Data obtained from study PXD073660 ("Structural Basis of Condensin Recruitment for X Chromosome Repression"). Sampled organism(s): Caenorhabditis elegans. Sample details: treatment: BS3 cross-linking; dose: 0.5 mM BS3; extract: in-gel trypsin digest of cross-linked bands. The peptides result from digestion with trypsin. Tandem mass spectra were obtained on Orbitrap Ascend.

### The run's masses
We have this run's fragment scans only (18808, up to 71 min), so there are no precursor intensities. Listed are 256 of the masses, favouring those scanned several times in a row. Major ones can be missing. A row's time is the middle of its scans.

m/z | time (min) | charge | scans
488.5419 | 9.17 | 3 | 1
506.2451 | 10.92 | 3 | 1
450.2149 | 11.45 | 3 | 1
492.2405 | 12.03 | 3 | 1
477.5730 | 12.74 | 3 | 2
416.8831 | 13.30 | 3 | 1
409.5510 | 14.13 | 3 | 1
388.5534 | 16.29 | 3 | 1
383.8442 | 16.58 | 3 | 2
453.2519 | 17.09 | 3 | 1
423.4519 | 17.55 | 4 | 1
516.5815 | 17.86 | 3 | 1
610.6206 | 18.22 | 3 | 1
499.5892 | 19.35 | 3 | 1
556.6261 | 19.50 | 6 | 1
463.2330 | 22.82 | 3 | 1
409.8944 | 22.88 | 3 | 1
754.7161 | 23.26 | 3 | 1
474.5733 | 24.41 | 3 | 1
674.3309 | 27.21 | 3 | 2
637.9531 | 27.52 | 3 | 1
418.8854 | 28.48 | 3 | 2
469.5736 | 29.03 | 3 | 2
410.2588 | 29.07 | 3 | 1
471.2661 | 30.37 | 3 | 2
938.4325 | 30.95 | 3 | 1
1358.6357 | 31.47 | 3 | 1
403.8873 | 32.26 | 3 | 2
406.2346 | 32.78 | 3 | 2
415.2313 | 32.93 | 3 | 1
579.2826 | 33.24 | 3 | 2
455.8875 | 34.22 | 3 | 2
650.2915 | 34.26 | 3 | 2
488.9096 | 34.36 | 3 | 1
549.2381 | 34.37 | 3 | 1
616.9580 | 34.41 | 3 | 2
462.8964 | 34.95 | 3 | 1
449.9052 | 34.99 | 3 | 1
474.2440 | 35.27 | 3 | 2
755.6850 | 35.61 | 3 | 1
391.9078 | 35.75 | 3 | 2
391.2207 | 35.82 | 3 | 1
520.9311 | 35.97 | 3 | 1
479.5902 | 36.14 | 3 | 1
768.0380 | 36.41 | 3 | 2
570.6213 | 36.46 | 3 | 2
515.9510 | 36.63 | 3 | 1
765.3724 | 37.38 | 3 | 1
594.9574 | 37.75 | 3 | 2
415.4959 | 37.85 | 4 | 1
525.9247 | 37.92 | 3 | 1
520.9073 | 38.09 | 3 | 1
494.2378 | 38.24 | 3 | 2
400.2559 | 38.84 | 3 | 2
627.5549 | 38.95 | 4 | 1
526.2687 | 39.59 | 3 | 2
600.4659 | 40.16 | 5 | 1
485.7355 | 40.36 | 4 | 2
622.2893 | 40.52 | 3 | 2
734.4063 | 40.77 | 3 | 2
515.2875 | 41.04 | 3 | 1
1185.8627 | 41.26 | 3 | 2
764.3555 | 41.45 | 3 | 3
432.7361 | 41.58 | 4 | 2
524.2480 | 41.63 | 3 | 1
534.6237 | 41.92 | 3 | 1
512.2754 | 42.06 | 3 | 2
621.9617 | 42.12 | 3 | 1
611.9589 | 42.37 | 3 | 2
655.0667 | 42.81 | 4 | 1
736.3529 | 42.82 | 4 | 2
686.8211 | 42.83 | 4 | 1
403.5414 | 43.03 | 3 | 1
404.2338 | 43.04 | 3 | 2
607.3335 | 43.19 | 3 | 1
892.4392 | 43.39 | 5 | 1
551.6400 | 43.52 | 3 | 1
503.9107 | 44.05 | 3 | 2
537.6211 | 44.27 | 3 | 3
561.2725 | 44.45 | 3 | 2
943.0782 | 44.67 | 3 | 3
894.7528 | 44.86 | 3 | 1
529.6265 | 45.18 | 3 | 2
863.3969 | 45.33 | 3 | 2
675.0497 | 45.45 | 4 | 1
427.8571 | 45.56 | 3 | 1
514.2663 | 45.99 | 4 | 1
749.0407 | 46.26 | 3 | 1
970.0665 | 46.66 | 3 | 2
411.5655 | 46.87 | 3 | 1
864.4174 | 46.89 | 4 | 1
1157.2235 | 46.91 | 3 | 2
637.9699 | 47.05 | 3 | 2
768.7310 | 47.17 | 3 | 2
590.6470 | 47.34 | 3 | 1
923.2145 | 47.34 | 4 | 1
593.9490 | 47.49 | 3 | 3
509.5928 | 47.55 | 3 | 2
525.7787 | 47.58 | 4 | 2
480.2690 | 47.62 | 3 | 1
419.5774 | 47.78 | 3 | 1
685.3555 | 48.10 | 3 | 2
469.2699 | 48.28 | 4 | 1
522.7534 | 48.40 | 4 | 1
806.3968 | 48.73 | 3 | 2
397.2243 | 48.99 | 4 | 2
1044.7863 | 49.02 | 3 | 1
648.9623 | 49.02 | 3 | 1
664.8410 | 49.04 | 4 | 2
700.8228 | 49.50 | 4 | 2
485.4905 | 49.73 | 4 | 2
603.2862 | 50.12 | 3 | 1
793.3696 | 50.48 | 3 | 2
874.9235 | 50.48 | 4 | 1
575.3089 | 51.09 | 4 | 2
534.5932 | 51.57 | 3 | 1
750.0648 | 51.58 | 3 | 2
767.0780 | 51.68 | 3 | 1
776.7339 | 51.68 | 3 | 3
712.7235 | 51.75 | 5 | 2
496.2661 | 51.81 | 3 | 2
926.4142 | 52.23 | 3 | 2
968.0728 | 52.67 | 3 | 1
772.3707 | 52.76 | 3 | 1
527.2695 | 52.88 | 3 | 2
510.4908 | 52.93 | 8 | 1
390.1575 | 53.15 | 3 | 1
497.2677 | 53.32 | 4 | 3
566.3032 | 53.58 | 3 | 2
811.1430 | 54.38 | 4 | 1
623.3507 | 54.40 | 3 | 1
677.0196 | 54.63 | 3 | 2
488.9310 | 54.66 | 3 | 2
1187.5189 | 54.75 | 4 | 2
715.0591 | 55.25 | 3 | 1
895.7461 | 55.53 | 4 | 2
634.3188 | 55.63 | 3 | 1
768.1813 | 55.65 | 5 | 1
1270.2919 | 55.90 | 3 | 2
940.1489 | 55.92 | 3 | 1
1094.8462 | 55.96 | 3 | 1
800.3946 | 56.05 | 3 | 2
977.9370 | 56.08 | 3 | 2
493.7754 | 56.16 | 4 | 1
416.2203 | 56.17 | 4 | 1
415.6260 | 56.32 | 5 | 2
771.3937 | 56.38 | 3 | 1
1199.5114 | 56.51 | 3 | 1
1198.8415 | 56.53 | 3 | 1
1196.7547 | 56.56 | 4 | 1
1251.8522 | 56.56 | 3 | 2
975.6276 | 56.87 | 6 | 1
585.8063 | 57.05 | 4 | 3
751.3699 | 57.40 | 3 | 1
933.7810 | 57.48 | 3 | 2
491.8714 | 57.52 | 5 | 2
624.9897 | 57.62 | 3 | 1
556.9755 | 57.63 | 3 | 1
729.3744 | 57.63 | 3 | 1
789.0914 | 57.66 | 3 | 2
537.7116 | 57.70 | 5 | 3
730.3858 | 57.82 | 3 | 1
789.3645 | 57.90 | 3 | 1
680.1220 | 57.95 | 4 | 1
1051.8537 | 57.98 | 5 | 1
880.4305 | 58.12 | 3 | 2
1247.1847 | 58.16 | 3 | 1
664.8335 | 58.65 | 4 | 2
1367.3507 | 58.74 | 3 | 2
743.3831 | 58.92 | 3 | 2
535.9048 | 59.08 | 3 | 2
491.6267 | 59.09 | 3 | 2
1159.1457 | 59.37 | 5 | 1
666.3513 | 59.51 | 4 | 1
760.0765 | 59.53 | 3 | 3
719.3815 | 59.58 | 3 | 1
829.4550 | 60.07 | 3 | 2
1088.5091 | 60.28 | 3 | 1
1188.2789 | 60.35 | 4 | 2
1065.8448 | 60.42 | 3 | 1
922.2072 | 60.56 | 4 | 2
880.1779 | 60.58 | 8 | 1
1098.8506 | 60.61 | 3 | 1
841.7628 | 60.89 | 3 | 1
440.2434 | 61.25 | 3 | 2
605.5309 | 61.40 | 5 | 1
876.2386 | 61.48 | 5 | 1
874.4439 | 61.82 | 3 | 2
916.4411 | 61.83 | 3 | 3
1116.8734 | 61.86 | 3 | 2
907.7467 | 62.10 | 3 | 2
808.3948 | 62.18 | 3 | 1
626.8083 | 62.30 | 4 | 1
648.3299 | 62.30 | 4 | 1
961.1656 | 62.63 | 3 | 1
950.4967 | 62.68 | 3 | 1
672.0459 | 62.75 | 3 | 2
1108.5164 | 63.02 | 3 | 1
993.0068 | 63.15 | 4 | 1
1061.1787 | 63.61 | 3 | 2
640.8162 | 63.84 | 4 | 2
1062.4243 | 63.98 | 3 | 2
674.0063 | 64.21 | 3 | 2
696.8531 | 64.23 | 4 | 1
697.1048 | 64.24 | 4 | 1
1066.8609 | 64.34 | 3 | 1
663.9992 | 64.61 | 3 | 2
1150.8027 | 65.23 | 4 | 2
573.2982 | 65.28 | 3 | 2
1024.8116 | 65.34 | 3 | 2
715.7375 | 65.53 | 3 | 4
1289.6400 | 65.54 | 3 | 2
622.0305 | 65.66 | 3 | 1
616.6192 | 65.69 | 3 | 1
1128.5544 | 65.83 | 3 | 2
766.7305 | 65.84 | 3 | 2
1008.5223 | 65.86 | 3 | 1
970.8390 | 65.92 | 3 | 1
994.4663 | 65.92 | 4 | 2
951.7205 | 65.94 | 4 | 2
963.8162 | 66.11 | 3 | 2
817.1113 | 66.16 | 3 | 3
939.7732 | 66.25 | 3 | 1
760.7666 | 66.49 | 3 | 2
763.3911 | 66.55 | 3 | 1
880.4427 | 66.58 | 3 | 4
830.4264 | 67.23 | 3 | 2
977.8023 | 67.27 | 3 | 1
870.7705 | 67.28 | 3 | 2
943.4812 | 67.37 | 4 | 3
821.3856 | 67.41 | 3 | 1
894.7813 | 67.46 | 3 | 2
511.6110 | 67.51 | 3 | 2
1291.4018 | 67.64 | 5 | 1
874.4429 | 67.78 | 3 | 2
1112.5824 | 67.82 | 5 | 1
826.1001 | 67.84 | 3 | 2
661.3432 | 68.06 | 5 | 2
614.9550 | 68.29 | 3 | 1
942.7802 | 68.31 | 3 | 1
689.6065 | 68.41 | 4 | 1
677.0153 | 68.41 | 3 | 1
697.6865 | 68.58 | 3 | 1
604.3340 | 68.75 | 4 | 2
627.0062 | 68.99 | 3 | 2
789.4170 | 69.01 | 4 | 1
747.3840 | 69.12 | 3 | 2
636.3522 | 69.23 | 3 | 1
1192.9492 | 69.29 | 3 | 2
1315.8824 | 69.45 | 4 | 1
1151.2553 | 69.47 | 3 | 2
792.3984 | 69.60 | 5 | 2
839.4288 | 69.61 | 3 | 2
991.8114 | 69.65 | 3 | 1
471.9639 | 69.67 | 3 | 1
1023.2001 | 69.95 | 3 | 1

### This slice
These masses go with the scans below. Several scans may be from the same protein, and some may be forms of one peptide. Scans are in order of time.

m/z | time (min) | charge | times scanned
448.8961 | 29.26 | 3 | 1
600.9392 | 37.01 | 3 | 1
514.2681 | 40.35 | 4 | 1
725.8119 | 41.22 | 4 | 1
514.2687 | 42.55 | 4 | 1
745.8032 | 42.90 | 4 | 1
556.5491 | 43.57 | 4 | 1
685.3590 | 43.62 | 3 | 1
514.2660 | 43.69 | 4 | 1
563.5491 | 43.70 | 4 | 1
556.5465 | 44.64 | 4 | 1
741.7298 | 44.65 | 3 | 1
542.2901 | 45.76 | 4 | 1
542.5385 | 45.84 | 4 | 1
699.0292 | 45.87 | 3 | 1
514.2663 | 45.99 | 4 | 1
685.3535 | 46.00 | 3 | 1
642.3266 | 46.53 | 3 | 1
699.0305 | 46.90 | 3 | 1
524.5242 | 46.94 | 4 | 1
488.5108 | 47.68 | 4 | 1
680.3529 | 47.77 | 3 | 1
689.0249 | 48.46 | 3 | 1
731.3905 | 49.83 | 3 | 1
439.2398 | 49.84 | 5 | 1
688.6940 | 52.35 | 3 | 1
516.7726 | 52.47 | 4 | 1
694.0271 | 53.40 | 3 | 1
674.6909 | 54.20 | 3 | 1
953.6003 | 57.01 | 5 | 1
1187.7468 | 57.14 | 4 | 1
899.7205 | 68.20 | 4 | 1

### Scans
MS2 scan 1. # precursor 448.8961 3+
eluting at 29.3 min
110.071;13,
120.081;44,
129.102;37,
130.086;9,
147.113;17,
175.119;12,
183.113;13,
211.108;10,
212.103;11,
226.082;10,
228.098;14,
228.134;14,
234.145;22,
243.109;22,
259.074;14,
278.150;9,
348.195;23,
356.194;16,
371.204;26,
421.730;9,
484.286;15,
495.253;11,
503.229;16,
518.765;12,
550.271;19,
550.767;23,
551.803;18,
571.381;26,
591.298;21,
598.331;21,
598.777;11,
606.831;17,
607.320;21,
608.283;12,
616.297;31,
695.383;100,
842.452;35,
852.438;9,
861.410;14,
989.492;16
Marked peaks:
147.11  y1 +K
234.15  y2 +S
371.20  y3 +H
484.29  y4 +I
598.33  y5 +N
695.38  y6 +P
348.20  y6^2
842.45  y7 +F
421.73  y7^2
989.49  y8 +M[Oxidation]
616.30  y10^2 +NQ
228.13  b2 +IN
356.19  b3 +Q
503.23  b4 +M[Oxidation]
129.10  y1-18
130.09  y1-17
550.27  y9-18^2
550.77  y9-17^2
211.11  b2-17
212.10  PN internal
243.11  NQ internal
110.07  immonium H
120.08  immonium F
Best match: INQM[Oxidation]FPNIHSK
ID confidence: 99%

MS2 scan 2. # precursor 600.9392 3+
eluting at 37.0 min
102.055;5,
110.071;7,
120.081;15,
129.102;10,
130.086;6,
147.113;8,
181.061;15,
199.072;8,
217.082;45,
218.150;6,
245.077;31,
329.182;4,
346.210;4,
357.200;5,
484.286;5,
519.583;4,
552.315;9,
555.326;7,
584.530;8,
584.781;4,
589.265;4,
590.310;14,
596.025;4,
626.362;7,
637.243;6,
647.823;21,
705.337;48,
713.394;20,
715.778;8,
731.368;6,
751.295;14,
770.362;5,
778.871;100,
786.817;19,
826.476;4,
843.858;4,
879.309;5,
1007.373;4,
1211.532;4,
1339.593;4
Marked peaks:
147.11  y1 +K
218.15  y2 +A
346.21  y3 +Q
590.31  y10^2
647.82  y11^2 +D
705.34  y12^2 +D
778.87  y13^2 +F
519.58  y13^3
245.08  b2 +DE
129.10  y1-18
130.09  y1-17
329.18  y3-17
770.36  y13-17^2
217.08  a2
102.06  immonium E
120.08  immonium F
Best match: DEFDDSFDRQSIQAK
ID confidence: 99%

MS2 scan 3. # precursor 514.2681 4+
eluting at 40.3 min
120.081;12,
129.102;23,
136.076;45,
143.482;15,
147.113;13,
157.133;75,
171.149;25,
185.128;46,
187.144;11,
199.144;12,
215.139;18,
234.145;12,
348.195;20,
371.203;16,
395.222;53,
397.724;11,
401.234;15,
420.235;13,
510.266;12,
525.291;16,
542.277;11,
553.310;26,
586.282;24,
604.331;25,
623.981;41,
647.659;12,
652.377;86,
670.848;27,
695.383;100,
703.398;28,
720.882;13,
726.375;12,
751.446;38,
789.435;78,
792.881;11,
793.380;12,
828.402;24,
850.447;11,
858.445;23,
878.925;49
Against scan 1, this peptide measures about 709.38 Da heavier. Recurring here: scan 1's y1, y2, y3, y6 and y6^2.
Marked peaks:
147.11  y1 +K
234.15  y2 +S
371.20  y3 +H
695.38  y6 +PNI
348.20  y6^2
792.88  y13^2
828.40  y14^2 +A
878.93  y15^2 +T
586.28  y15^3
623.98  y16^3 +L
647.66  y17^3 +A
185.13  b2 +LA
525.29  b10^2
129.10  y1-18
157.13  a2
187.14  LT-28 internal
215.14  LT internal
120.08  immonium F
793.38  y13^2 13C
Best match: LALTASHINQM[Dioxidation]FPNIHSK
ID confidence: 85%

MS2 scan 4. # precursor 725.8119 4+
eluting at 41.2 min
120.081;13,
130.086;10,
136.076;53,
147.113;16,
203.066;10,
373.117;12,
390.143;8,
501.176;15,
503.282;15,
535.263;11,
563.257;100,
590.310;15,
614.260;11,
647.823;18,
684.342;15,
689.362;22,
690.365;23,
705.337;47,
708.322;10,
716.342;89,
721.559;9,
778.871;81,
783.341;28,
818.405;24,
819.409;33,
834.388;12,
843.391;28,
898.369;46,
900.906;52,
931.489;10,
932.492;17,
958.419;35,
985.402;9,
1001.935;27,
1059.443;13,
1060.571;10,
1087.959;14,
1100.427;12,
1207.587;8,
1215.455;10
Compared with scan 2, the neutral mass is about 1099.42 Da heavier. Recurring here: scan 2's y1, y10^2, y11^2, y12^2 and y13^2.
Marked peaks:
147.11  y1 +K
590.31  y10^2
647.82  y11^2 +D
705.34  y12^2 +D
778.87  y13^2 +F
843.39  y14^2 +E
900.91  y15^2 +D
958.42  y16^2 +D
1001.94  y17^2 +S
1059.44  y18^2 +D
1087.96  y19^2 +G
563.26  b5
783.34  b7 +YG
898.37  b8 +D
985.40  b9 +S
1100.43  b10 +D
1215.46  b11 +D
130.09  y1-17
834.39  y14-18^2
535.26  a5
721.56  precursor-17^4
203.07  DS internal
120.08  immonium F
136.08  immonium Y
Best match: RYGGEYGDSDDEFDDSFDRQSIQAK
ID confidence: 99%

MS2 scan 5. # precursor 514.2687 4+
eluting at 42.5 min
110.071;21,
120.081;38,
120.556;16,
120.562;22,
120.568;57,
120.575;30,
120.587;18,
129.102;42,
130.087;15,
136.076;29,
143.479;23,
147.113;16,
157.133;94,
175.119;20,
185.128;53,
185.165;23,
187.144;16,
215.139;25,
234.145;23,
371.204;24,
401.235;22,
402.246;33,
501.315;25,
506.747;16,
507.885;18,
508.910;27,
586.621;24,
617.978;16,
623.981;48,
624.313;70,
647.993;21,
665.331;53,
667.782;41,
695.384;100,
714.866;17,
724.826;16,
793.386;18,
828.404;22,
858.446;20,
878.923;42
Marked peaks:
147.11  y1 +K
234.15  y2 +S
371.20  y3 +H
695.38  y6 +PNI
828.40  y14^2
878.92  y15^2 +T
623.98  y16^3 +L
185.13  b2 +LA
129.10  y1-18
130.09  y1-17
157.13  a2
110.07  immonium H
120.08  immonium F
624.31  y16^3 13C
Best match: LALTASH[Oxidation]INQM[Oxidation]FPNIHSK
ID confidence: 25%

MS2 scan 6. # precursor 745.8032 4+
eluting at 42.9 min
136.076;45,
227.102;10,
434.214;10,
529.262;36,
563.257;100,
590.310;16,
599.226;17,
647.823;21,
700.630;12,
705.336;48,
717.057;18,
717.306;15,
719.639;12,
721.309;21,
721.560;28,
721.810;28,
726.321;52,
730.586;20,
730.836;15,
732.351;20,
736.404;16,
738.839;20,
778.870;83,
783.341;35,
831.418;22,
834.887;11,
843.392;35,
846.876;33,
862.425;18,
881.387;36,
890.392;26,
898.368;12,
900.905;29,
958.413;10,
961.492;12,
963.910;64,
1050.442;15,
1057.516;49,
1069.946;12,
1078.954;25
Compared with scan 4, the neutral mass is about 79.97 Da heavier. The peaks in common include scan 4's b8, y10^2, y11^2, y12^2, y13^2, y14^2, y15^2 and y16^2.
Marked peaks:
590.31  y10^2
647.82  y11^2 +D
705.34  y12^2 +D
778.87  y13^2 +F
843.39  y14^2 +E
900.91  y15^2 +D
958.41  y16^2 +D
434.21  b4
563.26  b5 +E
726.32  b6 +Y
783.34  b7 +G
898.37  b8 +D
1050.44  y18-98^2
1078.95  y19-98^2
599.23  b11-98^2
721.31  precursor-98^4
136.08  immonium Y
721.56  precursor-98^4 13C
721.81  precursor-98^4 13C2
Best match: RYGGEYGDS[Phospho]DDEFDDSFDRQSIQAK
ID confidence: 98%

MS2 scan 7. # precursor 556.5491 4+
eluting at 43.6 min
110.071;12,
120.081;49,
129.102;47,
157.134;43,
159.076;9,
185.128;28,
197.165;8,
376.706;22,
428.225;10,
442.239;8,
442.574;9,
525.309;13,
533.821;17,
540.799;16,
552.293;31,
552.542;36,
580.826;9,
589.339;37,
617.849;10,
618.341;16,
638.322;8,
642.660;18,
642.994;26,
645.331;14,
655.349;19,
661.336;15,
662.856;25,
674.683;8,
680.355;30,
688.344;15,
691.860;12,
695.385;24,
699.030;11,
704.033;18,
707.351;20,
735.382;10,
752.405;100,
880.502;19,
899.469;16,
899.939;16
Marked peaks:
428.23  y3 +H[Carbamidomethyl]SK
655.35  y5 +NI
752.41  y6 +P
376.71  y6^2
899.47  y7 +F
661.34  y17^3
699.03  y18^3 +L
525.31  b10^2
589.34  b11^2 +Q
662.86  b12^2 +M[Oxidation]
442.24  b12^3
129.10  y1-18
638.32  y5-17
735.38  y6-17
580.83  b11-17^2
552.29  precursor-17^4
157.13  LA-28 internal
159.08  AS internal
185.13  LA internal
110.07  immonium H
120.08  immonium F
442.57  b12^3 13C
552.54  precursor-17^4 13C
Best match: KLALTASHINQM[Oxidation]FPNIH[Carbamidomethyl]SK
ID confidence: 35%

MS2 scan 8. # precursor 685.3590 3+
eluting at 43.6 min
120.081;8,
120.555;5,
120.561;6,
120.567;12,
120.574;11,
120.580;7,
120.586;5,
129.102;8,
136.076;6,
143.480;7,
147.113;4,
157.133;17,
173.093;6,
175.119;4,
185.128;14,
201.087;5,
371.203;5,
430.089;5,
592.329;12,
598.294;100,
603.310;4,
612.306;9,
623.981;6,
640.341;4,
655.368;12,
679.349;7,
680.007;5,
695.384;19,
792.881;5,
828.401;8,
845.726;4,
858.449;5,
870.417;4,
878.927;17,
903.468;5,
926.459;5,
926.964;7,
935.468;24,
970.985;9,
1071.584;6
Marked peaks:
147.11  y1 +K
371.20  y3 +HS
695.38  y6 +PNI
792.88  y13^2
828.40  y14^2 +A
878.93  y15^2 +T
935.47  y16^2 +L
623.98  y16^3
970.99  y17^2 +A
185.13  b2 +LA
129.10  y1-18
870.42  y15-17^2
903.47  y16-64^2
926.46  y16-18^2
598.29  b11-17^2
157.13  a2
679.35  precursor-18^3
173.09  TA internal
120.08  immonium F
926.96  y16-18^2 13C
Best match: LALTASH[Oxidation]INQM[Oxidation]FPNIHSK
ID confidence: 30%

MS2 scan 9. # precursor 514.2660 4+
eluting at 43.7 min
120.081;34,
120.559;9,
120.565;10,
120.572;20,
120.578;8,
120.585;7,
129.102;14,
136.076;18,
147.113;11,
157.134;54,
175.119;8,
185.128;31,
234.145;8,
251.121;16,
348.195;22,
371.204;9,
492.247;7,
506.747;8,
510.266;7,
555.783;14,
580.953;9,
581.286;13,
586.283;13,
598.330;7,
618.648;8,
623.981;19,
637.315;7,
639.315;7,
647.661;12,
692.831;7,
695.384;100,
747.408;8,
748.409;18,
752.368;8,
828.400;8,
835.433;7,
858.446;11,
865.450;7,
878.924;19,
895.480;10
Marked peaks:
147.11  y1 +K
234.15  y2 +S
371.20  y3 +H
598.33  y5 +NI
695.38  y6 +P
348.20  y6^2
828.40  y14^2
878.92  y15^2 +T
586.28  y15^3
623.98  y16^3 +L
647.66  y17^3 +A
185.13  b2 +LA
129.10  y1-18
157.13  a2
120.08  immonium F
Best match: LALTASH[Oxidation]INQM[Oxidation]FPNIHSK
ID confidence: 45%

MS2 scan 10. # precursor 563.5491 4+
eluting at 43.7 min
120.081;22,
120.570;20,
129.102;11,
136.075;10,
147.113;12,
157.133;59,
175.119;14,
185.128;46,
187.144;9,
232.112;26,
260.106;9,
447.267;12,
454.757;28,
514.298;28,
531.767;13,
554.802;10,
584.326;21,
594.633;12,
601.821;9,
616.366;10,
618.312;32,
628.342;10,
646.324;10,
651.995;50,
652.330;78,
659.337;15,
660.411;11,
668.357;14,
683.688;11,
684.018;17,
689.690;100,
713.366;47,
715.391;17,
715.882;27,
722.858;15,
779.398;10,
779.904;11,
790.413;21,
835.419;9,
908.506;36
Against scan 3, this peptide measures about 197.12 Da heavier. Recurring here: scan 3's b2. Moved by the same mass, divided by the ion's charge: that scan's y15^3 to 652.00 (y16^3 here), y16^3 to 689.69 (y17^3 here), y17^3 to 713.37 (y18^3 here).
Marked peaks:
175.12  y1 +R
447.27  y3 +SK[Carbamidomethyl]
584.33  y4 +H
908.51  y7 +PNI
454.76  y7^2
722.86  y11^2
779.40  y12^2 +I
594.63  y14^3 +SH
618.31  y15^3 +A
652.00  y16^3 +T
689.69  y17^3 +L
713.37  y18^3 +A
185.13  b2 +LA
157.13  a2
120.08  immonium F
652.33  y16^3 13C
779.90  y12^2 13C
Best match: LALTASHINQM[Oxidation]FPNIHSK[Carbamidomethyl]R
ID confidence: 70%

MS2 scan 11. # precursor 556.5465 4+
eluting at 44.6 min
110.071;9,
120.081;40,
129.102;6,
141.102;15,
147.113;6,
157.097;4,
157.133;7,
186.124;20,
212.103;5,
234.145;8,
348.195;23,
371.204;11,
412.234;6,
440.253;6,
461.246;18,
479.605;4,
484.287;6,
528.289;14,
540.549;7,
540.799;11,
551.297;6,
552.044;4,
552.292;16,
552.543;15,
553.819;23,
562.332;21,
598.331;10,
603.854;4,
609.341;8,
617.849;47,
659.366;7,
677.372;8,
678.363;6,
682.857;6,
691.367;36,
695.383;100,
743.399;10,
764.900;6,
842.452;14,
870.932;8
Against scan 1, this peptide measures about 878.49 Da heavier. Recurring here: scan 1's y1, y2, y3, y4, y5, y6, y6^2 and y7.
Marked peaks:
147.11  y1 +K
234.15  y2 +S
371.20  y3 +H
484.29  y4 +I
598.33  y5 +N
695.38  y6 +P
348.20  y6^2
842.45  y7 +F
870.93  y15^2
186.12  b1 +[Carbamidomethyl]-K
440.25  b8^2
553.82  b10^2 +IN
617.85  b11^2 +Q
412.23  b11^3
691.37  b12^2 +M[Oxidation]
461.25  b12^3
764.90  b13^2 +F
129.10  y1-18
677.37  y6-18
678.36  y6-17
141.10  b2-18^2
609.34  b11-17^2
682.86  b12-17^2
540.55  precursor-64^4
552.04  precursor-18^4
552.29  precursor-17^4
212.10  PN internal
110.07  immonium H
120.08  immonium F
540.80  precursor-64^4 13C
552.54  precursor-17^4 13C
Best match: [Carbamidomethyl]-KLALTASHINQM[Oxidation]FPNIHSK
ID confidence: 60%
Not ruled out: K[Carbamidomethyl]LALTASHINQM[Oxidation]FPNIHSK (30%)
Too few site-determining ions to place the modification firmly.

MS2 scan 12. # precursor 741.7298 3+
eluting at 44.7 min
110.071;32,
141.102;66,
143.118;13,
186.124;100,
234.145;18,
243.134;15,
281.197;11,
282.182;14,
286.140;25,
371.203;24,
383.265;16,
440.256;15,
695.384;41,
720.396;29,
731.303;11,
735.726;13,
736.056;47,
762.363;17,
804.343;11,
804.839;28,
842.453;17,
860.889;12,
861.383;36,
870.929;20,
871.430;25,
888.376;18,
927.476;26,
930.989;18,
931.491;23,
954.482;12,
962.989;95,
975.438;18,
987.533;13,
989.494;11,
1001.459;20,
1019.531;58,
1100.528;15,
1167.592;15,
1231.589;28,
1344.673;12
Compared with scan 1, this peptide measures about 878.50 Da heavier. Shared peaks include that scan's y2, y3, y6, y7 and y8.
Marked peaks:
234.15  y2 +SK
371.20  y3 +H
695.38  y6 +PNI
842.45  y7 +F
989.49  y8 +M[Oxidation]
1231.59  y10 +NQ
1344.67  y11 +I
870.93  y15^2
927.48  y16^2 +L
962.99  y17^2 +A
1019.53  y18^2 +L
440.26  b8^2
1100.53  y9-17
1167.59  y10-64
930.99  y17-64^2
954.48  y17-17^2
987.53  y18-64^2
281.20  b2-18
282.18  b2-17
141.10  b2-18^2
720.40  precursor-64^3
735.73  precursor-18^3
736.06  precursor-17^3
110.07  immonium H
871.43  y15^2 13C
931.49  y17-64^2 13C
Best match: K[Carbamidomethyl]LALTASHINQM[Oxidation]FPNIHSK
ID confidence: 60%
Not ruled out: [Carbamidomethyl]-KLALTASHINQM[Oxidation]FPNIHSK (30%)
Too few site-determining ions to place the modification firmly.

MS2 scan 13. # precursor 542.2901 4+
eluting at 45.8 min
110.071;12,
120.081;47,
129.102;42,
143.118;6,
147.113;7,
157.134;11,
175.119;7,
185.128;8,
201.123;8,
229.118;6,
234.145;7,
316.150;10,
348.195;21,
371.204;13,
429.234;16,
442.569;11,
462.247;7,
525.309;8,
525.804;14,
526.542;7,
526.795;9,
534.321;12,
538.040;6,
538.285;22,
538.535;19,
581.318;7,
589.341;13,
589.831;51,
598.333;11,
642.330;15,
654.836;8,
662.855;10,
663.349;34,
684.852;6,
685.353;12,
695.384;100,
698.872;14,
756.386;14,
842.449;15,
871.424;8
Compared with scan 1, this peptide measures about 821.46 Da heavier. Shared peaks include scan 1's y1, y2, y3, y5, y6, y6^2 and y7.
Marked peaks:
147.11  y1 +K
234.15  y2 +S
371.20  y3 +H
598.33  y5 +NI
695.38  y6 +P
348.20  y6^2
842.45  y7 +F
642.33  y17^3
525.31  b10^2
589.34  b11^2 +Q
662.86  b12^2 +M[Oxidation]
129.10  y1-18
538.04  precursor-17^4
157.13  LA-28 internal
185.13  LA internal
462.25  PNIH internal
110.07  immonium H
120.08  immonium F
Best match: KLALTASHINQM[Oxidation]FPNIHSK
ID confidence: 99%

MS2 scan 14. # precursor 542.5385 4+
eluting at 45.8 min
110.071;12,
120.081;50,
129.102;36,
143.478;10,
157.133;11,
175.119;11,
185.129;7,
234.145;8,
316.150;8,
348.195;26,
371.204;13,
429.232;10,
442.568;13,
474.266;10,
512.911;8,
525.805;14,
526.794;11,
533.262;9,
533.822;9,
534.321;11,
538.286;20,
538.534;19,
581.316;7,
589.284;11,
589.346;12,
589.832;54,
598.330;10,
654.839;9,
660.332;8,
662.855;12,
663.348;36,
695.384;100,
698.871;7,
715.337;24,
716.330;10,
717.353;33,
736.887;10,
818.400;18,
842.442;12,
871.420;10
Compared with scan 13, the neutral mass is about 0.99 Da heavier. The peaks in common include scan 13's y2, y3, y5, y6 and y6^2. Moved by the same mass, divided by the ion's charge: that scan's b10^2 to 525.81, b11^2 to 589.83, b12^2 to 663.35.
Marked peaks:
234.15  y2 +SK
371.20  y3 +H
598.33  y5 +NI
695.38  y6 +P
348.20  y6^2
871.42  y15^2
525.81  b10^2
589.83  b11^2 +Q
663.35  b12^2 +M[Oxidation]
442.57  b12^3
736.89  b13^2 +F
129.10  y1-18
654.84  b12-17^2
538.29  precursor-17^4
157.13  LA-28 internal
185.13  LA internal
110.07  immonium H
120.08  immonium F
538.53  precursor-17^4 13C
Best match: KLALTASHIN[Deamidated]QM[Oxidation]FPNIHSK
ID confidence: 70%
Not ruled out: KLALTASHINQ[Deamidated]M[Oxidation]FPNIHSK (10%)
Too few site-determining ions to place the modification firmly.

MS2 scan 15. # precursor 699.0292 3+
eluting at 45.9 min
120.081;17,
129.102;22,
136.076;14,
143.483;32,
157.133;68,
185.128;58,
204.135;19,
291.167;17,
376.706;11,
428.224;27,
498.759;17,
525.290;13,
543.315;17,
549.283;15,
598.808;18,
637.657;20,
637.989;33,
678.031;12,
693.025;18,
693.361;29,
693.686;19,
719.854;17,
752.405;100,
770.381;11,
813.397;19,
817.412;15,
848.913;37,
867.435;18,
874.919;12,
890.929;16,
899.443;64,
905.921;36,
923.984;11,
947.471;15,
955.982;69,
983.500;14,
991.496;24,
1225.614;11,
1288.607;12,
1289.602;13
Marked peaks: no assignments
Best match: none found

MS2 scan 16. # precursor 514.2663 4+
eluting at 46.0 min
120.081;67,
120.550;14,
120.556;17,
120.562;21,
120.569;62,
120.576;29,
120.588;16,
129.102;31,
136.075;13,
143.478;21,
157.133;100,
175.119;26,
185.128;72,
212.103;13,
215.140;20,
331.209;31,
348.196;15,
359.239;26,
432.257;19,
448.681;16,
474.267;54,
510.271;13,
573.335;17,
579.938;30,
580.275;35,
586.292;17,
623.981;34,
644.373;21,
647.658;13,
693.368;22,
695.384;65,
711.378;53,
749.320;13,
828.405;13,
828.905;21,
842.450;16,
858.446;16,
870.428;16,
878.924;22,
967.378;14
Marked peaks:
695.38  y6
348.20  y6^2
842.45  y7 +F
828.41  y14^2
878.92  y15^2 +T
586.29  y15^3
623.98  y16^3 +L
647.66  y17^3 +A
185.13  b2 +LA
129.10  y1-18
157.13  a2
120.08  immonium F
828.91  y14^2 13C
Best match: LALTASHINQM[Dioxidation]FPNIHSK
ID confidence: 35%

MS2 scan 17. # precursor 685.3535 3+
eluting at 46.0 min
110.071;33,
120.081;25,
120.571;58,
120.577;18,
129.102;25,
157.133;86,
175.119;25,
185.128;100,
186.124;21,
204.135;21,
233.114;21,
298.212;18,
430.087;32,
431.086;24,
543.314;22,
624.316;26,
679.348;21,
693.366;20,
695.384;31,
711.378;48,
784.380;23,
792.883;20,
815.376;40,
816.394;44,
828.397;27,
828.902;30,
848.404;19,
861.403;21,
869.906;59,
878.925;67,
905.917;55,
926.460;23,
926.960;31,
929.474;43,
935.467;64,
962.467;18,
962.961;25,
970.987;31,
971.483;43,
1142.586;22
Marked peaks:
711.38  y6
792.88  y13^2
828.40  y14^2 +A
878.93  y15^2 +T
935.47  y16^2 +L
970.99  y17^2 +A
185.13  b2 +LA
298.21  b3 +L
129.10  y1-18
693.37  y6-18
926.46  y16-18^2
926.96  y16-17^2
962.47  y17-17^2
157.13  a2
679.35  precursor-18^3
110.07  immonium H
120.08  immonium F
828.90  y14^2 13C
962.96  y17-17^2 13C
971.48  y17^2 13C
Best match: LALTASHINQM[Oxidation]FPNIH[Oxidation]SK
ID confidence: 20%
Not ruled out: LALTASHINQM[Oxidation]FP[Oxidation]NIHSK (10%)
Too few site-determining ions to place the modification firmly.

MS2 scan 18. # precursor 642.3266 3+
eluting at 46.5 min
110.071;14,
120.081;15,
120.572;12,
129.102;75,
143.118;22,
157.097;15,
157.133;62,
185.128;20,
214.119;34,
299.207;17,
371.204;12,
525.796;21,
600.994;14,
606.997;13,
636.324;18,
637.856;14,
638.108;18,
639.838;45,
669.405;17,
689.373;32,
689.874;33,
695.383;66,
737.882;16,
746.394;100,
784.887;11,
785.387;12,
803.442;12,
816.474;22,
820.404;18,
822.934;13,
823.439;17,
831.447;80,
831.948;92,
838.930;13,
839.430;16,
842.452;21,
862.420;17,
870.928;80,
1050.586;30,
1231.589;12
Against scan 13, this peptide measures about 241.17 Da lighter. Shared peaks include that scan's y3, y6 and y7.
Marked peaks:
371.20  y3 +HSK
695.38  y6 +PNI
842.45  y7 +F
1231.59  y10 +NQM[Oxidation]
784.89  y13^2 +SHI
820.40  y14^2 +A
870.93  y15^2 +T
185.13  b2 +AL
129.10  y1-18
838.93  y15-64^2
862.42  y15-17^2
157.13  a2
636.32  precursor-18^3
110.07  immonium H
120.08  immonium F
785.39  y13^2 13C
839.43  y15-64^2 13C
Best match: ALTASHINQM[Oxidation]FPNIHSK
ID confidence: 90%

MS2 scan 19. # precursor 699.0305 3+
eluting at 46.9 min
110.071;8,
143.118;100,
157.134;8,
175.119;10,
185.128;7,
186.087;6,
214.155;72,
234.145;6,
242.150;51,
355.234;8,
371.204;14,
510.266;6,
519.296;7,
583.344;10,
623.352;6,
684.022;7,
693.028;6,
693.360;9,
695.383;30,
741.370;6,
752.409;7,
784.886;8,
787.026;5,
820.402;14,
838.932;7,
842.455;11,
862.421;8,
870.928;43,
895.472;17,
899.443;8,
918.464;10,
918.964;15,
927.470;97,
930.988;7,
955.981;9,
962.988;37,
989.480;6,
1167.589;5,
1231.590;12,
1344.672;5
Compared with scan 13, this peptide measures about 71.06 Da lighter. Shared peaks include that scan's y2, y3, y6 and y7.
Marked peaks:
234.15  y2 +SK
371.20  y3 +H
695.38  y6 +PNI
842.46  y7 +F
989.48  y8 +M[Oxidation]
1231.59  y10 +NQ
1344.67  y11 +I
741.37  y12^2 +H
784.89  y13^2 +S
820.40  y14^2 +A
870.93  y15^2 +T
927.47  y16^2 +L
962.99  y17^2 +A
242.15  b2 +[Carbamidomethyl]-LA
355.23  b3 +L
1167.59  y10-64
838.93  y15-64^2
862.42  y15-17^2
895.47  y16-64^2
918.46  y16-18^2
918.96  y16-17^2
930.99  y17-64^2
143.12  a1
214.16  a2
693.03  precursor-18^3
693.36  precursor-17^3
157.13  AL-28 internal
185.13  AL internal
110.07  immonium H
Best match: [Carbamidomethyl]-LALTASHINQM[Oxidation]FPNIHSK
ID confidence: 80%

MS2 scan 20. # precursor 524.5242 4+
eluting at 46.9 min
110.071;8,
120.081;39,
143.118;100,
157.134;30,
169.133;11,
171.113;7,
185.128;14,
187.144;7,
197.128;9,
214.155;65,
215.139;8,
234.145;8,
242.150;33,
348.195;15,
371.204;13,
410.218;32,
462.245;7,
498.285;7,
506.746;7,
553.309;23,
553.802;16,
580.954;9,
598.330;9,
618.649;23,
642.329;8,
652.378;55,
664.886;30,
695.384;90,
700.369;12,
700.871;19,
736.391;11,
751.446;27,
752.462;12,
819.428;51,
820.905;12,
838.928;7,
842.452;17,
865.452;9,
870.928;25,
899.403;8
Relative to scan 13, the neutral mass is about 71.06 Da lighter. The peaks in common include that scan's y2, y3, y5, y6, y6^2, y7 and y17^3. Shifted by that mass, divided by the ion's charge: scan 13's b11^2 to 553.80 (b10^2 here).
Marked peaks:
234.15  y2 +SK
371.20  y3 +H
598.33  y5 +NI
695.38  y6 +P
348.20  y6^2
842.45  y7 +F
870.93  y15^2
580.95  y15^3
618.65  y16^3 +L
642.33  y17^3 +A
171.11  b1 +[Carbamidomethyl]-L
242.15  b2 +A
553.80  b10^2
838.93  y15-64^2
143.12  a1
214.16  a2
157.13  AL-28 internal
185.13  AL internal
187.14  LT-28 internal
197.13  LT-18 internal
215.14  LT internal
462.25  PNIH internal
110.07  immonium H
120.08  immonium F
Best match: [Carbamidomethyl]-LALTASHINQM[Oxidation]FPNIHSK
ID confidence: 80%

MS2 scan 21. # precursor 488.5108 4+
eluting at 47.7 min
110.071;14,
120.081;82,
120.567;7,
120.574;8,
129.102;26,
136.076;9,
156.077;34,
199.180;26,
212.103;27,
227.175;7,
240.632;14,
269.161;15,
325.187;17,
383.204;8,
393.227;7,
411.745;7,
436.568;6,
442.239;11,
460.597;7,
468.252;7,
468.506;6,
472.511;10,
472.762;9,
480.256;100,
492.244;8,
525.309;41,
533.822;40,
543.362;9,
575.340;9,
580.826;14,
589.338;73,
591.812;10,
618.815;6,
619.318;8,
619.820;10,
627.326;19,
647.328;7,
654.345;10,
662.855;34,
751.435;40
Compared with scan 13, this peptide measures about 215.12 Da lighter. The peaks in common include scan 13's b10^2, b11^2 and b12^2. Moved by the same mass, divided by the ion's charge: that scan's y6 to 480.26 (y4 here), y6^2 to 240.63 (y4^2 here), y7 to 627.33 (y5 here).
Marked peaks:
156.08  y1 +H
269.16  y2 +I
383.20  y3 +N
480.26  y4 +P
240.63  y4^2
627.33  y5 +F
411.75  b8^2
525.31  b10^2 +IN
589.34  b11^2 +Q
393.23  b11^3
662.86  b12^2 +M[Oxidation]
442.24  b12^3
580.83  b11-17^2
654.35  b12-17^2
472.51  precursor-64^4
212.10  PN internal
325.19  PNI internal
110.07  immonium H
120.08  immonium F
472.76  precursor-64^4 13C
Best match: KLALTASHINQM[Oxidation]FPNIH
ID confidence: 99%

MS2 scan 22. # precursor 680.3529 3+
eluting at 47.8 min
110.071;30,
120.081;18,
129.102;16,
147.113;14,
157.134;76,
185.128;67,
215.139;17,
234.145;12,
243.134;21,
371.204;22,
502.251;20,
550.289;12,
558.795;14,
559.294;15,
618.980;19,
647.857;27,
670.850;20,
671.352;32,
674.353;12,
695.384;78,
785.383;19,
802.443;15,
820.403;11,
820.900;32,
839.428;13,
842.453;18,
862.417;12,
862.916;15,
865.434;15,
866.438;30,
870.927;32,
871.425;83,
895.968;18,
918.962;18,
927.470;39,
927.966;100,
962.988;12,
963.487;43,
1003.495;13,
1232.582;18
Compared with scan 18, this peptide measures about 114.08 Da heavier. The peaks in common include that scan's y3, y6 and y7. Shifted by that mass, divided by the ion's charge: that scan's y15^2 to 927.97 (y16^2 here).
Marked peaks:
147.11  y1 +K
234.15  y2 +S
371.20  y3 +H
695.38  y6 +PNI
842.45  y7 +F
1232.58  y10 +N[Deamidated]QM[Oxidation]
785.38  y13^2 +SHI
820.90  y14^2 +A
871.43  y15^2 +T
927.97  y16^2 +L
618.98  y16^3
963.49  y17^2 +A
185.13  b2 +LA
129.10  y1-18
839.43  y15-64^2
862.42  y15-18^2
862.92  y15-17^2
895.97  y16-64^2
918.96  y16-18^2
157.13  a2
674.35  precursor-18^3
215.14  LT internal
110.07  immonium H
120.08  immonium F
Best match: LALTASHIN[Deamidated]QM[Oxidation]FPNIHSK
ID confidence: 65%
Not ruled out: LALTASHINQ[Deamidated]M[Oxidation]FPNIHSK (35%)
Too few site-determining ions to place the modification firmly.

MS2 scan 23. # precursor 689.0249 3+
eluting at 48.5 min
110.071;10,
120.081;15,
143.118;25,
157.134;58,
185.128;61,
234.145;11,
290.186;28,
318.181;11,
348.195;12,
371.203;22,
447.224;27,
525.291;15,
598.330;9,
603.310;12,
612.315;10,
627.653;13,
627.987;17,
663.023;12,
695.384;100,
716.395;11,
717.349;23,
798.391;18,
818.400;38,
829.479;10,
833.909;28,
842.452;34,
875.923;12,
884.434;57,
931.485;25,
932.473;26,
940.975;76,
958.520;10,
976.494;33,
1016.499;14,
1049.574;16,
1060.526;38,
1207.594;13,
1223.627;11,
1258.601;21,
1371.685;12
Marked peaks: no assignments
Best match: no confident match

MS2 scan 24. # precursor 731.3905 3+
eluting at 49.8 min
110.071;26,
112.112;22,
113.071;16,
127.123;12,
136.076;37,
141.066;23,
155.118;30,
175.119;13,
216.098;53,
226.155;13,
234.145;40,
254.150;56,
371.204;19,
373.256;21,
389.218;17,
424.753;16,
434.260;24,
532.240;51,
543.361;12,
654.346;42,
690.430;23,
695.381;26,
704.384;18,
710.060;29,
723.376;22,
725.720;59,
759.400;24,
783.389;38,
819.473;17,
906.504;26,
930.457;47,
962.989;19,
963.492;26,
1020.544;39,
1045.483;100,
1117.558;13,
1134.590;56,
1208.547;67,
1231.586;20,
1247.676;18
Marked peaks:
234.15  y2 +SK
371.20  y3 +H
695.38  y6 +PNI
1231.59  y10
962.99  y17^2
155.12  b1 +[Delta:H(2)C(2)]-K
424.75  b8^2
127.12  a1
710.06  precursor-64^3
725.72  precursor-17^3
110.07  immonium H
963.49  y17^2 13C
Best match: [Delta:H(2)C(2)]-KLALTASHINQM[Oxidation]FPNIHSK
ID confidence: 40%

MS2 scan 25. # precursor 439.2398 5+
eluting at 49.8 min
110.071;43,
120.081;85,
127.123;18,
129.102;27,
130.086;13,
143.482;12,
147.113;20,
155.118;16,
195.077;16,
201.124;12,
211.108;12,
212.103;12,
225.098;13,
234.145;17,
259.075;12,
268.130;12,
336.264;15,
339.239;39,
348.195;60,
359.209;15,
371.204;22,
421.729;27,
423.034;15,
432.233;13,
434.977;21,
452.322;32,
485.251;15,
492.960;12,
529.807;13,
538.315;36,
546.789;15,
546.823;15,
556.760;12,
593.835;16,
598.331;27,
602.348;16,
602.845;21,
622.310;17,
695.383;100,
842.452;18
Against scan 13, the neutral mass is about 26.03 Da heavier. Recurring here: scan 13's y1, y2, y3, y5, y6, y6^2 and y7. Shifted by that mass, divided by the ion's charge: scan 13's b10^2 to 538.32, b11^2 to 602.35.
Marked peaks:
147.11  y1 +K
234.15  y2 +S
371.20  y3 +H
598.33  y5 +NI
695.38  y6 +P
348.20  y6^2
842.45  y7 +F
421.73  y7^2
155.12  b1 +[Delta:H(2)C(2)]-K
339.24  b3 +LA
452.32  b4 +L
538.32  b10^2
359.21  b10^3
602.35  b11^2 +Q
129.10  y1-18
130.09  y1-17
529.81  b10-17^2
593.84  b11-17^2
127.12  a1
212.10  PN internal
225.10  SH internal
110.07  immonium H
120.08  immonium F
602.85  b11^2 13C
Best match: [Delta:H(2)C(2)]-KLALTASHINQM[Oxidation]FPNIHSK
ID confidence: 90%

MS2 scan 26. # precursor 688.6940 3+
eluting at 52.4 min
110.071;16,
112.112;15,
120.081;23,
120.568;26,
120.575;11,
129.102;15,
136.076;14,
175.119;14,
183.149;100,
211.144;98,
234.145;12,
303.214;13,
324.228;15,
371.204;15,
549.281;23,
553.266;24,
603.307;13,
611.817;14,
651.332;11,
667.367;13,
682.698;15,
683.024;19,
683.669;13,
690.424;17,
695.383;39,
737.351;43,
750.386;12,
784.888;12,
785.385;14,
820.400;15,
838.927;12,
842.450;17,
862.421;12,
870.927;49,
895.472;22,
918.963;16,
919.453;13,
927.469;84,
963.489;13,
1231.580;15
Relative to scan 25, this peptide measures about 128.10 Da lighter. Recurring here: scan 25's y2, y3, y6 and y7. Shifted by that mass: that scan's b4 to 324.23 (b3 here).
Marked peaks:
234.15  y2 +SK
371.20  y3 +H
695.38  y6 +PNI
842.45  y7 +F
1231.58  y10 +NQM[Oxidation]
784.89  y13^2 +SHI
820.40  y14^2 +A
870.93  y15^2 +T
927.47  y16^2 +L
211.14  b2 +[Delta:H(2)C(2)]-LA
324.23  b3 +L
611.82  b11^2
129.10  y1-18
862.42  y15-17^2
895.47  y16-64^2
918.96  y16-17^2
603.31  b11-17^2
838.93  b15-17^2
112.11  a1
183.15  a2
683.02  precursor-17^3
549.28  PNIHS internal
110.07  immonium H
120.08  immonium F
785.39  y13^2 13C
Best match: [Delta:H(2)C(2)]-LALTASHINQM[Oxidation]FPNIHSK
ID confidence: 75%

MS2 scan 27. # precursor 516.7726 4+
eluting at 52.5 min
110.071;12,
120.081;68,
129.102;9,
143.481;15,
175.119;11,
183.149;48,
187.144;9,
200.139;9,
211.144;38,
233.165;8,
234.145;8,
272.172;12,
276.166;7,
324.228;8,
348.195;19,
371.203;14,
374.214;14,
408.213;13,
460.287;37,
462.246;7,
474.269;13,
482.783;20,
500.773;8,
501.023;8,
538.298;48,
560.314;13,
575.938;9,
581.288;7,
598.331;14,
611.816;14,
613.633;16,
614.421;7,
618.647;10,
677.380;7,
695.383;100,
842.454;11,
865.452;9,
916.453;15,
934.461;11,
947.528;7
Relative to scan 25, the neutral mass is about 128.10 Da lighter. Shared peaks include scan 25's y2, y3, y5, y6, y6^2 and y7. Shifted by that mass, divided by the ion's charge: scan 25's b3 to 211.14 (b2 here), b4 to 324.23 (b3 here), b10^2 to 474.27 (b9^2 here), b11^2 to 538.30 (b10^2 here).
Marked peaks:
234.15  y2 +SK
371.20  y3 +H
598.33  y5 +NI
695.38  y6 +P
348.20  y6^2
842.45  y7 +F
618.65  y16^3
211.14  b2 +[Delta:H(2)C(2)]-LA
324.23  b3 +L
947.53  b9
474.27  b9^2
538.30  b10^2 +Q
611.82  b11^2 +M[Oxidation]
129.10  y1-18
183.15  a2
500.77  precursor-64^4
462.25  PNIH internal
110.07  immonium H
120.08  immonium F
501.02  precursor-64^4 13C
Best match: [Delta:H(2)C(2)]-LALTASHINQM[Oxidation]FPNIHSK
ID confidence: 80%

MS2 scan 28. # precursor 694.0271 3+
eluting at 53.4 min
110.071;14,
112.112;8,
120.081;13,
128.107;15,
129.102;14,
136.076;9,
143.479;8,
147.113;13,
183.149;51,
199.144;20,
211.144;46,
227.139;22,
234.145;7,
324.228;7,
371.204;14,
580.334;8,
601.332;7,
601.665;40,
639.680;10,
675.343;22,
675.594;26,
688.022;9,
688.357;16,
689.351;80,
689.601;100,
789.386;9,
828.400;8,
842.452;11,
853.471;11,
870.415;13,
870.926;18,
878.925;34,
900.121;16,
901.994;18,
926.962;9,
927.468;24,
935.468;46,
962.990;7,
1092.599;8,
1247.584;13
Marked peaks:
147.11  y1 +K
234.15  y2 +S
371.20  y3 +H
842.45  y7
870.93  y15^2
927.47  y16^2 +L
962.99  y17^2 +A
227.14  b2 +[Acetyl]-LA
129.10  y1-18
128.11  a1
199.14  a2
688.02  precursor-18^3
688.36  precursor-17^3
110.07  immonium H
120.08  immonium F
Best match: [Acetyl]-LALTASHINQM[Oxidation]FPNIHSK
ID confidence: 35%

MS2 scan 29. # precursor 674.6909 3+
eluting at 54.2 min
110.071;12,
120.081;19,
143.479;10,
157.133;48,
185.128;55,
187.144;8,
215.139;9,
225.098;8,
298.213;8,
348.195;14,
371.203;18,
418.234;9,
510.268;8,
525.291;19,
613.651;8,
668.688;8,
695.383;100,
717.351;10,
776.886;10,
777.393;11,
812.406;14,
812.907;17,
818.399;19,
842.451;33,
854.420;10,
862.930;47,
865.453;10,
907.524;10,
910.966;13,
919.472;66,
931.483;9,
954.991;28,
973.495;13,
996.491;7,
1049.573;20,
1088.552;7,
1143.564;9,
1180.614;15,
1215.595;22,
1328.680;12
Compared with scan 3, the neutral mass is about 31.99 Da lighter. Recurring here: scan 3's b2, b10^2, y3, y6 and y6^2. Moved by the same mass, divided by the ion's charge: that scan's y13^2 to 776.89, y14^2 to 812.41, y15^2 to 862.93.
Marked peaks:
371.20  y3 +HSK
695.38  y6 +PNI
348.20  y6^2
842.45  y7 +F
973.50  y8 +M
1215.60  y10 +NQ
1328.68  y11 +I
776.89  y13^2 +SH
812.41  y14^2 +A
862.93  y15^2 +T
919.47  y16^2 +L
954.99  y17^2 +A
185.13  b2 +LA
298.21  b3 +L
1049.57  b10
525.29  b10^2
1180.61  b11 +M
854.42  y15-17^2
910.97  y16-17^2
157.13  a2
668.69  precursor-18^3
187.14  LT-28 internal
215.14  LT internal
225.10  SH internal
110.07  immonium H
120.08  immonium F
777.39  y13^2 13C
812.91  y14^2 13C
Best match: LALTASHINQMFPNIHSK
ID confidence: 99%

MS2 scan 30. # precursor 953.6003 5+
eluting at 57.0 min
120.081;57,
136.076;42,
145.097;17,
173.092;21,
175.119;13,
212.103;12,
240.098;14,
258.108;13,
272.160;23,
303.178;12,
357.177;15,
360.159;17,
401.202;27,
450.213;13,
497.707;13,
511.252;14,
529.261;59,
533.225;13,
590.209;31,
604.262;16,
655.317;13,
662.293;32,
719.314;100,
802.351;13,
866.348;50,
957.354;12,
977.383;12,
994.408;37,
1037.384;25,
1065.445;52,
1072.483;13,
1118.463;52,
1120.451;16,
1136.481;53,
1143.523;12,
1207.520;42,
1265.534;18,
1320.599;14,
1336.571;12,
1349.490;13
Marked peaks:
175.12  y1 +R
303.18  y2 +Q
450.21  y3 +M[Oxidation]
662.29  y5 +PD
719.31  y6 +G
360.16  y6^2
866.35  y7 +M[Oxidation]
994.41  y8 +Q
497.71  y8^2
1065.45  y9 +A
533.23  y9^2
1136.48  y10 +A
1207.52  y11 +A
604.26  y11^2
1320.60  y12 +L
173.09  b2 +TA
272.16  b3 +V
401.20  b4 +E
529.26  b5 +Q
1118.46  b10
1265.53  b11 +F
1336.57  b12 +A
655.32  y6-64
802.35  y7-64
977.38  y8-17
1072.48  y10-64
1143.52  y11-64
511.25  b5-18
145.10  a2
212.10  PN internal
240.10  EQ-18 internal
258.11  EQ internal
357.18  VEQ internal
590.21  PFDDD internal
120.08  immonium F
136.08  immonium Y
Best match: TAVEQPFDDDFANDYYDEDRYDPNYEQQLAAAQM[Oxidation]GPDM[Oxidation]QR
ID confidence: 90%

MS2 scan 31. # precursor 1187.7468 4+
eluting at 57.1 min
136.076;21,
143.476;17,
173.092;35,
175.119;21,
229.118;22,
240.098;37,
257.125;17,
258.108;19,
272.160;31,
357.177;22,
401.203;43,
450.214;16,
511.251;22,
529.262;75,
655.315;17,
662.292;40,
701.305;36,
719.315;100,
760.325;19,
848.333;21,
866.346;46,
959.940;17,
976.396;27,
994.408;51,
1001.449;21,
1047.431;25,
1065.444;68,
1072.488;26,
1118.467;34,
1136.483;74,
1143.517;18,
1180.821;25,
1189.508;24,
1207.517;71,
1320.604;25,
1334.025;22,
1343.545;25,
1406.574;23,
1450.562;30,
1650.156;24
Relative to scan 30, this peptide measures about 16.01 Da lighter. Shared peaks include that scan's b3, b4, b5, b10, y1, y3, y5 and y6.
Marked peaks:
175.12  y1 +R
450.21  y3 +M[Oxidation]Q
662.29  y5 +PD
719.32  y6 +G
173.09  b2 +TA
272.16  b3 +V
401.20  b4 +E
529.26  b5 +Q
1118.47  b10
655.32  y6-64
701.31  y6-18
511.25  b5-18
1334.03  b22-18^2
1650.16  b27-17^2
357.18  VEQ internal
760.33  PNYEQQ internal
136.08  immonium Y
Best match: TAVEQPFDDDFANDYYDEDRYDPNYEQQLAAAQMGPDM[Oxidation]QR
ID confidence: 60%

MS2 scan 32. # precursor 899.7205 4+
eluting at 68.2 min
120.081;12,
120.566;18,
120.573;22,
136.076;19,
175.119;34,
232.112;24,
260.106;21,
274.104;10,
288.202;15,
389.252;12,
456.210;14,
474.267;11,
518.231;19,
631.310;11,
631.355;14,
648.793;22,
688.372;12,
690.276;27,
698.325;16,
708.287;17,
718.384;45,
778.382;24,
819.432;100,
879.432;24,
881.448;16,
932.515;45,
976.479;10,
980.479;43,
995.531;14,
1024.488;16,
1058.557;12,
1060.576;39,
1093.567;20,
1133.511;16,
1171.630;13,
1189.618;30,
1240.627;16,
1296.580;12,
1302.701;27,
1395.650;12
Marked peaks:
175.12  y1 +R
288.20  y2 +L
389.25  y3 +T
631.36  y5 +NQ
718.38  y6 +S
819.43  y7 +T
932.52  y8 +L
1060.58  y9 +Q
1189.62  y10 +E
1302.70  y11 +L
995.53  y17^2
136.08  immonium Y
Best match: KC[Carbamidomethyl]LAEILKTDSLSM[Oxidation]PSIQYVLEQLTSNQTLR
ID confidence: 90%

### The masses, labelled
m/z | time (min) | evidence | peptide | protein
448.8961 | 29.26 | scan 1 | INQM[Oxidation]FPNIHSK | dpy-26
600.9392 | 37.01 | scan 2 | DEFDDSFDRQSIQAK | dpy-26
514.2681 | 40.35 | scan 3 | LALTASHINQM[Dioxidation]FPNIHSK | dpy-26
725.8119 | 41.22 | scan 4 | RYGGEYGDSDDEFDDSFDRQSIQAK | dpy-26
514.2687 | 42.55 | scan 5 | LALTASH[Oxidation]INQM[Oxidation]FPNIHSK (only a guess) | dpy-26, if the peptide is right
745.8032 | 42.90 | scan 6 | RYGGEYGDS[Phospho]DDEFDDSFDRQSIQAK | dpy-26
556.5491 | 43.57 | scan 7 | KLALTASHINQM[Oxidation]FPNIH[Carbamidomethyl]SK (only a guess) | dpy-26, if the peptide is right
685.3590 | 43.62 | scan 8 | LALTASH[Oxidation]INQM[Oxidation]FPNIHSK (only a guess) | dpy-26, if the peptide is right
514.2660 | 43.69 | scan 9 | LALTASH[Oxidation]INQM[Oxidation]FPNIHSK (only a guess) | dpy-26, if the peptide is right
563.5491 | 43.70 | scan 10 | LALTASHINQM[Oxidation]FPNIHSK[Carbamidomethyl]R (uncertain) | dpy-26, if the peptide is right
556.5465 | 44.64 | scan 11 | [Carbamidomethyl]-KLALTASHINQM[Oxidation]FPNIHSK (site uncertain) | dpy-26
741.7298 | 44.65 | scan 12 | K[Carbamidomethyl]LALTASHINQM[Oxidation]FPNIHSK (site uncertain) | dpy-26
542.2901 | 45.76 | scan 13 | KLALTASHINQM[Oxidation]FPNIHSK | dpy-26
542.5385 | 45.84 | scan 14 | KLALTASHIN[Deamidated]QM[Oxidation]FPNIHSK (uncertain) | dpy-26, if the peptide is right
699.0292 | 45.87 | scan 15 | unassigned | -
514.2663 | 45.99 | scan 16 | LALTASHINQM[Dioxidation]FPNIHSK (only a guess) | dpy-26, if the peptide is right
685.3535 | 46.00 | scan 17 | LALTASHINQM[Oxidation]FPNIH[Oxidation]SK (only a guess) | dpy-26, if the peptide is right
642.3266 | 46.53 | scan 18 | ALTASHINQM[Oxidation]FPNIHSK | dpy-26
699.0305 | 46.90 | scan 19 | [Carbamidomethyl]-LALTASHINQM[Oxidation]FPNIHSK (uncertain) | dpy-26, if the peptide is right
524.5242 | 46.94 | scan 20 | [Carbamidomethyl]-LALTASHINQM[Oxidation]FPNIHSK (uncertain) | dpy-26, if the peptide is right
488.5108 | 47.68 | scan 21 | KLALTASHINQM[Oxidation]FPNIH | dpy-26
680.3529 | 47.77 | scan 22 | LALTASHIN[Deamidated]QM[Oxidation]FPNIHSK (site uncertain) | dpy-26
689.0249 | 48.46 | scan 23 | unassigned | -
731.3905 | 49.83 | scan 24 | [Delta:H(2)C(2)]-KLALTASHINQM[Oxidation]FPNIHSK (only a guess) | dpy-26, if the peptide is right
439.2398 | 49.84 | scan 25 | [Delta:H(2)C(2)]-KLALTASHINQM[Oxidation]FPNIHSK | dpy-26
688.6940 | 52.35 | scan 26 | [Delta:H(2)C(2)]-LALTASHINQM[Oxidation]FPNIHSK (uncertain) | dpy-26, if the peptide is right
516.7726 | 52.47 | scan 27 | [Delta:H(2)C(2)]-LALTASHINQM[Oxidation]FPNIHSK (uncertain) | dpy-26, if the peptide is right
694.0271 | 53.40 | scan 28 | [Acetyl]-LALTASHINQM[Oxidation]FPNIHSK (only a guess) | dpy-26, if the peptide is right
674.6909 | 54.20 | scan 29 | LALTASHINQMFPNIHSK | dpy-26
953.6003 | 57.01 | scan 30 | TAVEQPFDDDFANDYYDEDRYDPNYEQQLAAAQM[Oxidation]GPDM[Oxidation]QR | dpy-26
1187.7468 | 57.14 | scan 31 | TAVEQPFDDDFANDYYDEDRYDPNYEQQLAAAQMGPDM[Oxidation]QR (uncertain) | dpy-26, if the peptide is right
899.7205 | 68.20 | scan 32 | KC[Carbamidomethyl]LAEILKTDSLSM[Oxidation]PSIQYVLEQLTSNQTLR | dpy-26

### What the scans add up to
- Scans 1, 2, 3, 4, 6, 11, 12, 13, 18, 21, 22, 25, 29, 30 and 32: 9 peptides of Condensin complex subunit dpy-26 (dpy-26, G5EGE9). These scans cover residues 918-1001 and 1010-1040 of its 1263 residues. Scans 5, 7, 8, 9, 10, 14, 16, 17, 19, 20, 24, 26, 27, 28 and 31 may belong here too.